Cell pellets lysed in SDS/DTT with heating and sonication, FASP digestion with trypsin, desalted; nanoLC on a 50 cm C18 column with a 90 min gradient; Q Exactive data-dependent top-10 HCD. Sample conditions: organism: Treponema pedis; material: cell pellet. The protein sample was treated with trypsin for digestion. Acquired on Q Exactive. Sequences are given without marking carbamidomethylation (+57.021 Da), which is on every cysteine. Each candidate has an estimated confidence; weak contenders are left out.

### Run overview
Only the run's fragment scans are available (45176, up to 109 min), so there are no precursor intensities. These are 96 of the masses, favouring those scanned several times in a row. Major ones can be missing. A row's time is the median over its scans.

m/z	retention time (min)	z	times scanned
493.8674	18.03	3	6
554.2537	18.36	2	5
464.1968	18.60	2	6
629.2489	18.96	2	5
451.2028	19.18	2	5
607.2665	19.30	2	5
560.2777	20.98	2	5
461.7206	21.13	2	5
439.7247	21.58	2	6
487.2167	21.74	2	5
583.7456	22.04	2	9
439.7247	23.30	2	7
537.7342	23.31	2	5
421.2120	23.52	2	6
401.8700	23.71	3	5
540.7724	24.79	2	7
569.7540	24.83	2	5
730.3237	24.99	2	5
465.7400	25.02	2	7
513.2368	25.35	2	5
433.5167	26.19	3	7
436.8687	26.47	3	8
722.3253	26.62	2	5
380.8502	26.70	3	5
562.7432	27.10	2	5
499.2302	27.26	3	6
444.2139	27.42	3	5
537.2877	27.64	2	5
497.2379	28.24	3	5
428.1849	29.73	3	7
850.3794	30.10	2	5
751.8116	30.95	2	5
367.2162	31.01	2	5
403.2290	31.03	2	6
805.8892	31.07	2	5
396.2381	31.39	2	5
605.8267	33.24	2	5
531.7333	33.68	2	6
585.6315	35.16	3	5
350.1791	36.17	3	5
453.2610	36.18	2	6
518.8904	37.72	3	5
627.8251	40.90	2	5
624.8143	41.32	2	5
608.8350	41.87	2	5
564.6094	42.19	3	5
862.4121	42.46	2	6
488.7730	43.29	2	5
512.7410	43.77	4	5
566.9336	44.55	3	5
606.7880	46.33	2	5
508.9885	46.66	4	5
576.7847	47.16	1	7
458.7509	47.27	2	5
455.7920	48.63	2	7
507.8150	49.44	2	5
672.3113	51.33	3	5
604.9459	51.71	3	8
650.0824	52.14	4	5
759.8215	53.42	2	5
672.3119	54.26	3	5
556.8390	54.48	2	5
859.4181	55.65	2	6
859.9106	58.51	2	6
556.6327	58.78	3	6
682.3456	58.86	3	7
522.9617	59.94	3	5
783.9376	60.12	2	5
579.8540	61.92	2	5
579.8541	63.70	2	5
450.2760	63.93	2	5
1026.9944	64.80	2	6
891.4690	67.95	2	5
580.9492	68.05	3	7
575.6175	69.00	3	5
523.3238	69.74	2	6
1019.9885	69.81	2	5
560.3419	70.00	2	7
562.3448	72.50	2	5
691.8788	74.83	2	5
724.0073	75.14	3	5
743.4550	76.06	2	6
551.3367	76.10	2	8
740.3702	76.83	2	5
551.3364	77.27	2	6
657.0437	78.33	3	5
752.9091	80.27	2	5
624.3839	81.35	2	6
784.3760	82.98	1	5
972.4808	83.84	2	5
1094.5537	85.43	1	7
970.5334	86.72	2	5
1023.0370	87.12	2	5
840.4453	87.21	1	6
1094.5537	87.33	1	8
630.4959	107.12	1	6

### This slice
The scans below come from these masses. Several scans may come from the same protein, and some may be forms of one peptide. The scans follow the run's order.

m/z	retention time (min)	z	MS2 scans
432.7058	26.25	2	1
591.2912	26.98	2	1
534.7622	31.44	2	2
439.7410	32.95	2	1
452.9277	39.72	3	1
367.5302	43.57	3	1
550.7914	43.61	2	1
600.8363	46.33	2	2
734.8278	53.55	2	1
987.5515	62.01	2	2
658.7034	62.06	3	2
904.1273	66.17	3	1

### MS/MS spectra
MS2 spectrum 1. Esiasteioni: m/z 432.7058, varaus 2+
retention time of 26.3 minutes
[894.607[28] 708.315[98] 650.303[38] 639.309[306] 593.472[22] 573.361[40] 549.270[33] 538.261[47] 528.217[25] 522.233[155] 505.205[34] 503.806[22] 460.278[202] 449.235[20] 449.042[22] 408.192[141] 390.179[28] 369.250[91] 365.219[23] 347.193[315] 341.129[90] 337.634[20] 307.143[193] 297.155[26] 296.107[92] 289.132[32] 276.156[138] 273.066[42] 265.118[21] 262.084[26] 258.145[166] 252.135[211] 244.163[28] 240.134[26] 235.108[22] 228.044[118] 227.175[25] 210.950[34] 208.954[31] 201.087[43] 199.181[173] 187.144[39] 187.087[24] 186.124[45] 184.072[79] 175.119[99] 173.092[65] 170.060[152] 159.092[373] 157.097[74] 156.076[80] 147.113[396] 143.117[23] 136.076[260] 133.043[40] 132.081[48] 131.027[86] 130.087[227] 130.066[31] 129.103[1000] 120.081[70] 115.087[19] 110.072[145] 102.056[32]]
First choice: GVWNTCK
Estimated probability: 0.99
Not ruled out: none in contention
From: 3-oxoacyl-[acyl-carrier protein] reductase (fabG, S6A3A6, Treponema pedis)
Fragment matches:
| m/z | ion |
|---|---|
| 147.113 | y1 |
| 307.143 | y2 |
| 408.192 | y3 |
| 522.233 | y4 |
| 708.315 | y5 |
| 157.097 | b2 |
| 130.087 | y1-17 |
| 289.132 | y2-18 |
| 390.179 | y3-18 |
| 505.205 | y4-17 |
| 129.103 | a2 |
| 262.084 | int(TC) |
| 133.043 | Imm-C(cam) |
| 159.092 | Imm-W |

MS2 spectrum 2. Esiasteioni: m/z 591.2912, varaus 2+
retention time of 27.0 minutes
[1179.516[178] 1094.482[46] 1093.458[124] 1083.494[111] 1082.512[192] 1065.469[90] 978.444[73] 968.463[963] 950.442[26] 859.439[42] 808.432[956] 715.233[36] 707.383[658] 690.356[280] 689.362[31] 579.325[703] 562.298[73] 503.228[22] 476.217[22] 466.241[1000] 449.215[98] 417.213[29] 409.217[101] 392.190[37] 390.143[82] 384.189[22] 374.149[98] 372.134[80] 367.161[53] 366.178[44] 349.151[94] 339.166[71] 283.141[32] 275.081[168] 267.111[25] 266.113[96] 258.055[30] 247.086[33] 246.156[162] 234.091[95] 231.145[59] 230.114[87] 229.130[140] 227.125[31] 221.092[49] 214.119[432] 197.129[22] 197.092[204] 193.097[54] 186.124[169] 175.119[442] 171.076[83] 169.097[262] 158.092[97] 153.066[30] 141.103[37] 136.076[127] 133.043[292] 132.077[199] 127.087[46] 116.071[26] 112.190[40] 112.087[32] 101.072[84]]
First choice: VNCTQLGYAR
Estimated probability: 0.99
Not ruled out: none in contention
From: 3-oxoacyl-[acyl-carrier protein] reductase (fabG, S6A3A6, Treponema pedis)
Fragment matches:
| m/z | ion |
|---|---|
| 175.119 | y1 |
| 246.156 | y2 |
| 409.217 | y3 |
| 466.241 | y4 |
| 579.325 | y5 |
| 707.383 | y6 |
| 808.432 | y7 |
| 968.463 | y8 |
| 1082.512 | y9 |
| 214.119 | b2 |
| 374.149 | b3 |
| 158.092 | y1-17 |
| 229.130 | y2-17 |
| 392.190 | y3-17 |
| 449.215 | y4-17 |
| 562.298 | y5-17 |
| 690.356 | y6-17 |
| 476.217 | y8-17^2 |
| 1065.469 | y9-17 |
| 197.092 | b2-17 |
| 186.124 | a2 |
| 193.097 | int(GY-28) |
| 221.092 | int(GY) |
| 230.114 | int(TQ) |
| 247.086 | int(NC-28) |
| 275.081 | int(NC) |
| 372.134 | int(CTQ-18) |
| 390.143 | int(CTQ) |
| 503.228 | int(CTQL) |
| 101.072 | Imm-Q |
| 112.087 | Imm-R-17 |
| 133.043 | Imm-C(cam) |
| 136.076 | Imm-Y |

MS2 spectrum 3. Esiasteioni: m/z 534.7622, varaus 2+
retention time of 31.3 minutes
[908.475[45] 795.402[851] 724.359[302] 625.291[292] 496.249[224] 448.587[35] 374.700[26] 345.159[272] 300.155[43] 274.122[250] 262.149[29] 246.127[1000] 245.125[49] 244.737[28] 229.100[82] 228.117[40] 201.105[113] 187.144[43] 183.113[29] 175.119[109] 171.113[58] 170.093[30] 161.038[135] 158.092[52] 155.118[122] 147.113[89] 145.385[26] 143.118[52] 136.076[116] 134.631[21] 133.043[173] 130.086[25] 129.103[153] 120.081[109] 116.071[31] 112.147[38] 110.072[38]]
First choice: CLAVEYASR
Estimated probability: 0.99
Not ruled out: none in contention
From: 3-oxoacyl-[acyl-carrier protein] reductase (fabG, S6A3A6, Treponema pedis)
Fragment matches:
| m/z | ion |
|---|---|
| 175.119 | y1 |
| 262.149 | y2 |
| 496.249 | y4 |
| 625.291 | y5 |
| 724.359 | y6 |
| 795.402 | y7 |
| 908.475 | y8 |
| 274.122 | b2 |
| 345.159 | b3 |
| 158.092 | y1-17 |
| 245.125 | y2-17 |
| 133.043 | a1 |
| 246.127 | a2 |
| 143.118 | int(AV-28) |
| 171.113 | int(AV) |
| 300.155 | int(AVE) |
| 136.076 | Imm-Y |

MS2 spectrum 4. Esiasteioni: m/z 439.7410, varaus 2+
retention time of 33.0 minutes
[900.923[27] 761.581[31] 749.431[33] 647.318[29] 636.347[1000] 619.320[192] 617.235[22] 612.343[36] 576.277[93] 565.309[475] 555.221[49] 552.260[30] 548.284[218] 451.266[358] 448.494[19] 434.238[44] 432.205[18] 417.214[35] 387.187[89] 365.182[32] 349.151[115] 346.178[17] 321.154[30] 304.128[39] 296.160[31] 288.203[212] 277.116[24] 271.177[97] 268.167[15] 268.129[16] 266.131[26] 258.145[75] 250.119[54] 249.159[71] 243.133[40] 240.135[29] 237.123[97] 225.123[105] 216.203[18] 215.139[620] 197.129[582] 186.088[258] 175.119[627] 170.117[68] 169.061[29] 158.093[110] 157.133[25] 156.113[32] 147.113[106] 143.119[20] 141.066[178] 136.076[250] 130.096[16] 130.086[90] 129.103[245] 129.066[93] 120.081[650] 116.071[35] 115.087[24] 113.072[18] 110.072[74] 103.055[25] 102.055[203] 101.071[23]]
First choice: ELANYIR
Estimated probability: 0.99
Not ruled out: none in contention
From: Extracellular solute-binding protein (HMPREF9195_01129, A0AA87NQK7, Treponema medium)
Fragment matches:
| m/z | ion |
|---|---|
| 175.119 | y1 |
| 288.203 | y2 |
| 451.266 | y3 |
| 565.309 | y4 |
| 636.347 | y5 |
| 749.431 | y6 |
| 243.133 | b2 |
| 158.093 | y1-17 |
| 271.177 | y2-17 |
| 434.238 | y3-17 |
| 548.284 | y4-17 |
| 619.320 | y5-17 |
| 225.123 | b2-18 |
| 296.160 | b3-18 |
| 102.055 | a1 |
| 215.139 | a2 |
| 186.088 | int(AN) |
| 349.151 | int(ANY) |
| 136.076 | Imm-Y |

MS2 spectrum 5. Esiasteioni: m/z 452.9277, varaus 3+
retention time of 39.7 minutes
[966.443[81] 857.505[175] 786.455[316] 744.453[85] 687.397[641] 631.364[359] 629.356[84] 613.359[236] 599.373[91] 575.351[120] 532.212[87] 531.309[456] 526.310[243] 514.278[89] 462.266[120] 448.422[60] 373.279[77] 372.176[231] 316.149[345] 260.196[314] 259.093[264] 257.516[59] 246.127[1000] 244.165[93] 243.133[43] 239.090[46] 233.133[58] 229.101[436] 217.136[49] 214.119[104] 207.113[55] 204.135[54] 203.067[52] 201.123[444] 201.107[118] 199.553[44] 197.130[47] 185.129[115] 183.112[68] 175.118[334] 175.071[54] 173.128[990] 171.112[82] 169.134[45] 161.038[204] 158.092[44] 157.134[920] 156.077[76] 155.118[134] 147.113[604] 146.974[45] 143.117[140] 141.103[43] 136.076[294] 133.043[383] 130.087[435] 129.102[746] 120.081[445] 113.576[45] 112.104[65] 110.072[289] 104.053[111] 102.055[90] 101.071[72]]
First choice: AISDIAVGVPMKR
Estimated probability: 0.90
Not ruled out: none in contention
From: 3-oxoacyl-[acyl-carrier protein] reductase (fabG, S6A3A6, Treponema pedis)
Fragment matches:
| m/z | ion |
|---|---|
| 175.118 | y1 |
| 531.309 | y4 |
| 687.397 | y6 |
| 786.455 | y7 |
| 857.505 | y8 |
| 185.129 | b2 |
| 158.092 | y1-17 |
| 514.278 | y4-17 |
| 613.359 | y5-17 |
| 157.134 | a2 |
| 244.165 | a3 |
| 316.149 | int(ISD) |
| 104.053 | Imm-M |

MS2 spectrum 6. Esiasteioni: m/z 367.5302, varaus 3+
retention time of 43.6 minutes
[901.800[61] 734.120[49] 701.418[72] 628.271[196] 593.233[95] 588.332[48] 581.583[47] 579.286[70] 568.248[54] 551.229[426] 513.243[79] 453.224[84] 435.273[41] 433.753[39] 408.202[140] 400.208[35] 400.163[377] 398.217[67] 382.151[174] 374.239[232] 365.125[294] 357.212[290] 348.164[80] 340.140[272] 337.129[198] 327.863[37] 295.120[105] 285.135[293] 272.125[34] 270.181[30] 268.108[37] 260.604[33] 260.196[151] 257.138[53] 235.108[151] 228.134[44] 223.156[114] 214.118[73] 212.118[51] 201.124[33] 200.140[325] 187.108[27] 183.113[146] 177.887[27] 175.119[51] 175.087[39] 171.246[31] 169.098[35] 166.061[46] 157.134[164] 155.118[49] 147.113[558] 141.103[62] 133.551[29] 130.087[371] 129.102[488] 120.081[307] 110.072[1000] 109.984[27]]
First choice: DFHIDVNIK
Estimated probability: 0.99
Not ruled out: none in contention
From: 3-oxoacyl-[acyl-carrier protein] reductase (fabG, S6A3A6, Treponema pedis)
Fragment matches:
| m/z | ion |
|---|---|
| 147.113 | y1 |
| 260.196 | y2 |
| 374.239 | y3 |
| 588.332 | y5 |
| 701.418 | y6 |
| 400.163 | b3 |
| 513.243 | b4 |
| 628.271 | b5 |
| 129.102 | y1-18 |
| 130.087 | y1-17 |
| 357.212 | y3-17 |
| 382.151 | b3-18 |
| 235.108 | a2 |
| 200.140 | int(NI-28) |
| 214.118 | int(VN) |
| 228.134 | int(NI) |
| 257.138 | int(FH-28) |
| 285.135 | int(FH) |
| 398.217 | int(FHI) |
| 110.072 | Imm-H |
| 120.081 | Imm-F |

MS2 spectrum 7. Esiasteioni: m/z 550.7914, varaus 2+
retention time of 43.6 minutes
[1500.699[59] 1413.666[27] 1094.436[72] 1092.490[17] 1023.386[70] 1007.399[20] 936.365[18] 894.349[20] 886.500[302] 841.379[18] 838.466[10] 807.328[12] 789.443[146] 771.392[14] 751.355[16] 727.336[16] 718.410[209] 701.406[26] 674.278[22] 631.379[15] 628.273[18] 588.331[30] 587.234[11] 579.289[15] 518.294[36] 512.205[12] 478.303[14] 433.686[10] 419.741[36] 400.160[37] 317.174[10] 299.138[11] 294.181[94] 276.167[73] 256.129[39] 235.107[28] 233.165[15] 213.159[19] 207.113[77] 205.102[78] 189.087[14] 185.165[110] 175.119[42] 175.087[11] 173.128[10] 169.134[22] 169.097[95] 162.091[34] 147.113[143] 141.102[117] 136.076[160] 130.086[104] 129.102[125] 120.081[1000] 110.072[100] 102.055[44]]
The same neutral mass as scan 6, in a different charge state and at about the same time. Shared peaks include that scan's b3, b5, y1, y5 and y6.
First choice: DFHIDVNIK
Estimated probability: 0.99
Not ruled out: none in contention
From: 3-oxoacyl-[acyl-carrier protein] reductase (fabG, S6A3A6, Treponema pedis)
Fragment matches:
| m/z | ion |
|---|---|
| 147.113 | y1 |
| 588.331 | y5 |
| 701.406 | y6 |
| 838.466 | y7 |
| 419.741 | y7^2 |
| 400.160 | b3 |
| 628.273 | b5 |
| 727.336 | b6 |
| 841.379 | b7 |
| 129.102 | y1-18 |
| 130.086 | y1-17 |
| 235.107 | a2 |
| 110.072 | Imm-H |
| 120.081 | Imm-F |

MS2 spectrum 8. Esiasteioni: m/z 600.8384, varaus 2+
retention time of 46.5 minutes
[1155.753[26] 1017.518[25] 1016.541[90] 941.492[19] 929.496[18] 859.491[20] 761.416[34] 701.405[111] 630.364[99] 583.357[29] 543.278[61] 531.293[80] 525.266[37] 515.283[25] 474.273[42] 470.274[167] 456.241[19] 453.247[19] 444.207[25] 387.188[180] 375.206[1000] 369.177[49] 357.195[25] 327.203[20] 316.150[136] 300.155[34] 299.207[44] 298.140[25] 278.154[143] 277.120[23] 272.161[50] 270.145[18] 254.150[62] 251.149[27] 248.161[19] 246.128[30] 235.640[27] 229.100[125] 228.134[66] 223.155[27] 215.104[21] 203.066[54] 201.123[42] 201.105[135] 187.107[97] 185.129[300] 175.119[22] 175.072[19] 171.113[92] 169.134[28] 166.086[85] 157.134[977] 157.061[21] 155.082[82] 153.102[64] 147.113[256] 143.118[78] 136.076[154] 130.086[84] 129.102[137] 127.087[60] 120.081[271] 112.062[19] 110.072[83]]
Against scan 5, this peptide measures about 156.10 Da lighter. Recurring here: scan 5's b2. Shifted by that mass: that scan's y4 to 375.206 (y3 here), y6 to 531.293 (y5 here), y7 to 630.364 (y6 here), y8 to 701.405 (y7 here).
First choice: AISDIAVGVPMK
Estimated probability: 0.99
Not ruled out: none in contention
From: 3-oxoacyl-[acyl-carrier protein] reductase (fabG, S6A3A6, Treponema pedis)
Fragment matches:
| m/z | ion |
|---|---|
| 147.113 | y1 |
| 278.154 | y2 |
| 375.206 | y3 |
| 474.273 | y4 |
| 531.293 | y5 |
| 630.364 | y6 |
| 701.405 | y7 |
| 1016.541 | y10 |
| 185.129 | b2 |
| 272.161 | b3 |
| 387.188 | b4 |
| 129.102 | y1-18 |
| 130.086 | y1-17 |
| 357.195 | y3-18 |
| 254.150 | b3-18 |
| 369.177 | b4-18 |
| 157.134 | a2 |
| 143.118 | int(AV-28) |
| 171.113 | int(AV) |
| 175.072 | int(SD-28) |
| 201.105 | int(PM-28) |
| 201.123 | int(IS) |
| 203.066 | int(SD) |
| 228.134 | int(AVG) |
| 229.100 | int(PM) |
| 298.140 | int(ISD-18) |
| 300.155 | int(DIA) |
| 316.150 | int(ISD) |
| 327.203 | int(AVGV) |

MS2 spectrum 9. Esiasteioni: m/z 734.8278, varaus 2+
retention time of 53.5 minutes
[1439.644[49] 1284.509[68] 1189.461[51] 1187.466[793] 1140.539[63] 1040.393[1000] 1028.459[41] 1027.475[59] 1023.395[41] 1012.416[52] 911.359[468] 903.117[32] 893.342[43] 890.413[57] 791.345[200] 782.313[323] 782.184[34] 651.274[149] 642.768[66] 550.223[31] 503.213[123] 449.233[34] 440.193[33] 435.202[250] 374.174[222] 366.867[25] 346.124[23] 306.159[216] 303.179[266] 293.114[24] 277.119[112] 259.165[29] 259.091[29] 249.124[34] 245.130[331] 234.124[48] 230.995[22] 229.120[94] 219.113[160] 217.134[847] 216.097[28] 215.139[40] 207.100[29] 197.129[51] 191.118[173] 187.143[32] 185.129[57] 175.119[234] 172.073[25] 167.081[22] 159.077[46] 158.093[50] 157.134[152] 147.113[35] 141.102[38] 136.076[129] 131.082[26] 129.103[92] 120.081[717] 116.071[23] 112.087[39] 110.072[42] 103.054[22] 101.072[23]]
First choice: LAPFEEMTDEMR
Estimated probability: 0.99
Not ruled out: none in contention
From: 3-oxoacyl-[acyl-carrier protein] reductase (fabG, S6A3A6, Treponema pedis)
Fragment matches:
| m/z | ion |
|---|---|
| 175.119 | y1 |
| 306.159 | y2 |
| 435.202 | y3 |
| 550.223 | y4 |
| 651.274 | y5 |
| 782.313 | y6 |
| 911.359 | y7 |
| 1040.393 | y8 |
| 1187.466 | y9 |
| 1284.509 | y10 |
| 642.768 | y10^2 |
| 185.129 | b2 |
| 158.093 | y1-17 |
| 893.342 | y7-18 |
| 1023.395 | y8-17 |
| 157.134 | a2 |
| 217.134 | int(PF-28) |
| 245.130 | int(PF) |
| 249.124 | int(FE-28) |
| 259.091 | int(EE) |
| 277.119 | int(FE) |
| 346.124 | int(TDE) |
| 503.213 | int(PFEE) |
| 112.087 | Imm-R-17 |
| 120.081 | Imm-F |

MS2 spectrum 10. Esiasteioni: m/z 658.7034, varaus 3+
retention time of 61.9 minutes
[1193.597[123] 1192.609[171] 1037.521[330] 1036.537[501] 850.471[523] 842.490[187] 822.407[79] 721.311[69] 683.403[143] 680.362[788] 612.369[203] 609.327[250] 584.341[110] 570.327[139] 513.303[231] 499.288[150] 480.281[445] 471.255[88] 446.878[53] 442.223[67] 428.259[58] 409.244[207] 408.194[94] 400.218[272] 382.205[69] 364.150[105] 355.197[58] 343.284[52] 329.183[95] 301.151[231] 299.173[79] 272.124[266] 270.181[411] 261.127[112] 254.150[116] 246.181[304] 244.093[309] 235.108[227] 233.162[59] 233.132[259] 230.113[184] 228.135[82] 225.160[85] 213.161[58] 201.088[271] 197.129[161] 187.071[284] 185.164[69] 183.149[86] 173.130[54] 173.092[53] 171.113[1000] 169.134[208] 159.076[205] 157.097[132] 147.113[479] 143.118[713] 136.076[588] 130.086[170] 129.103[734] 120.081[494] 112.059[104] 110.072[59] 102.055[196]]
First choice: VAVITGAAVGVGEGIAEAYVK
Estimated probability: 0.99
Not ruled out: none in contention
From: 3-oxoacyl-[acyl-carrier protein] reductase (fabG, S6A3A6, Treponema pedis)
Fragment matches:
| m/z | ion |
|---|---|
| 147.113 | y1 |
| 246.181 | y2 |
| 409.244 | y3 |
| 480.281 | y4 |
| 609.327 | y5 |
| 680.362 | y6 |
| 850.471 | y8 |
| 1036.537 | y10 |
| 1192.609 | y12 |
| 171.113 | b2 |
| 270.181 | b3 |
| 612.369 | b7 |
| 683.403 | b8 |
| 129.103 | y1-18 |
| 130.086 | y1-17 |
| 143.118 | a2 |
| 157.097 | int(VG) |
| 159.076 | int(TG) |
| 173.092 | int(AE-28) |
| 185.164 | int(VI-28) |
| 187.071 | int(GE) |
| 201.088 | int(AE) |
| 213.161 | int(VI) |
| 228.135 | int(AVG) |
| 230.113 | int(TGA) |
| 235.108 | int(AY) |
| 244.093 | int(GEG) |
| 272.124 | int(AEA) |
| 299.173 | int(GAAV) |
| 301.151 | int(TGAA) |
| 364.150 | int(EAY) |
| 102.055 | Imm-E |
| 136.076 | Imm-Y |

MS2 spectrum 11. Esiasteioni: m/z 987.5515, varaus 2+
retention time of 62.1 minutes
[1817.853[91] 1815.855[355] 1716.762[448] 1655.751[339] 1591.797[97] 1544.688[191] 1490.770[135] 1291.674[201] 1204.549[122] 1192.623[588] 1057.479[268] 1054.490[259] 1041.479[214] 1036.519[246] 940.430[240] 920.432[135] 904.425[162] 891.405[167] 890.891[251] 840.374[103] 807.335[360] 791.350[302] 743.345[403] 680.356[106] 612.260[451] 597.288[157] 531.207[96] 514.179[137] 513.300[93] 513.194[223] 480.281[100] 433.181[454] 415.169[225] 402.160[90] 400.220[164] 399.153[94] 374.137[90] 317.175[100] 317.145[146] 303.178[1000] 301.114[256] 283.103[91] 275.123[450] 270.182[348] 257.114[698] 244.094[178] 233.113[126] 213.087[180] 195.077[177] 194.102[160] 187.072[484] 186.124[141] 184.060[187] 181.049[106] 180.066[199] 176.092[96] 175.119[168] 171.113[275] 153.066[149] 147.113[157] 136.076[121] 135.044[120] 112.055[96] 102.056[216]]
The same neutral mass as scan 10, in a different charge state and at about the same time. Recurring here: scan 10's b2, b3, y1, y4, y6, y10 and y12.
First choice: VAVITGAAVGVGEGIAEAYVK
Estimated probability: 0.90
Not ruled out: none in contention
From: 3-oxoacyl-[acyl-carrier protein] reductase (fabG, S6A3A6, Treponema pedis)
Fragment matches:
| m/z | ion |
|---|---|
| 147.113 | y1 |
| 480.281 | y4 |
| 680.356 | y6 |
| 1036.519 | y10 |
| 1192.623 | y12 |
| 1291.674 | y13 |
| 1490.770 | y16 |
| 171.113 | b2 |
| 270.182 | b3 |
| 102.056 | Imm-E |
| 136.076 | Imm-Y |

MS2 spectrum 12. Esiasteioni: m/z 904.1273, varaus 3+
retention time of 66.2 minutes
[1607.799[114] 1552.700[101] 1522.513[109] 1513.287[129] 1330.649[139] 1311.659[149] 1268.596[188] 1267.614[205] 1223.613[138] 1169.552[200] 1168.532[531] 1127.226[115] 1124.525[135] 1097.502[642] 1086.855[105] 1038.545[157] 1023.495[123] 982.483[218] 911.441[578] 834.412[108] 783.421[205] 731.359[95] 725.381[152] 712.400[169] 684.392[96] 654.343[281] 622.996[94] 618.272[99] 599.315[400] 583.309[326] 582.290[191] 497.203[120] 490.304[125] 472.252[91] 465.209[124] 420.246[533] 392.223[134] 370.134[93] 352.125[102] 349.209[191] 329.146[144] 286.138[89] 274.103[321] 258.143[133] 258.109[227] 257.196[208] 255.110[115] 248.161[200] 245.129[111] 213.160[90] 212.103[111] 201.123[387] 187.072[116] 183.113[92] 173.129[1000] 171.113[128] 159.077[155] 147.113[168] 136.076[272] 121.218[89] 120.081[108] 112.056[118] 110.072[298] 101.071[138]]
First choice: QGGGSIVIASSVTGDIVADAGEAAYATTK as its M+1 isotope
Estimated probability: 0.99
Not ruled out: none in contention
From: 3-oxoacyl-[acyl-carrier protein] reductase (fabG, S6A3A6, Treponema pedis)
Fragment matches:
| m/z | ion |
|---|---|
| 147.113 | y1 |
| 248.161 | y2 |
| 349.209 | y3 |
| 420.246 | y4 |
| 583.309 | y5 |
| 654.343 | y6 |
| 725.381 | y7 |
| 911.441 | y9 |
| 982.483 | y10 |
| 1097.502 | y11 |
| 1267.614 | y13 |
| 599.315 | b7 |
| 712.400 | b8 |
| 370.134 | b5-17 |
| 582.290 | b7-17 |
| 1038.545 | b12-18 |
| 1311.659 | b15-18 |
| 101.071 | a1 |
| 159.077 | int(AS) |
| 171.113 | int(VA) |
| 173.129 | int(SI-28) |
| 183.113 | int(SI-18) |
| 187.072 | int(AD) |
| 201.123 | int(SI) |
| 213.160 | int(IV) |
| 258.109 | int(ADA) |
| 258.143 | int(GSI) |
| 274.103 | int(TGD) |
| 286.138 | int(GDI) |
| 329.146 | int(AGEA) |
| 136.076 | Imm-Y |

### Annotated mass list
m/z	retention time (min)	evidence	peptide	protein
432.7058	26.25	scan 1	GVWNTCK	fabG
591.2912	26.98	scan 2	VNCTQLGYAR	fabG
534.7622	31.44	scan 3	CLAVEYASR	fabG
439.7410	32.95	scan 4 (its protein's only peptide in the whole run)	ELANYIR	Extracellular solute-binding protein (A0AA87NQK7) (rests on one peptide)
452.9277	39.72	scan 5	AISDIAVGVPMKR	fabG
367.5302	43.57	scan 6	DFHIDVNIK	fabG
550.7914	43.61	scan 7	DFHIDVNIK	fabG
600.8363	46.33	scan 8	AISDIAVGVPMK	fabG
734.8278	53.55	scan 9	LAPFEEMTDEMR	fabG
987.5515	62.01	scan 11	VAVITGAAVGVGEGIAEAYVK	fabG
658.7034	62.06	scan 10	VAVITGAAVGVGEGIAEAYVK	fabG
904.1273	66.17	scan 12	QGGGSIVIASSVTGDIVADAGEAAYATTK as its M+1 isotope	fabG

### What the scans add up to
- Scans 1, 2, 3, 5, 6, 7, 8, 9, 10, 11 and 12: 9 peptides of 3-oxoacyl-[acyl-carrier protein] reductase (fabG, S6A3A6, Treponema pedis). These scans cover residues 8-28, 96-123, 132-160, 169-177, 181-190 and 209-221 of its 265 residues.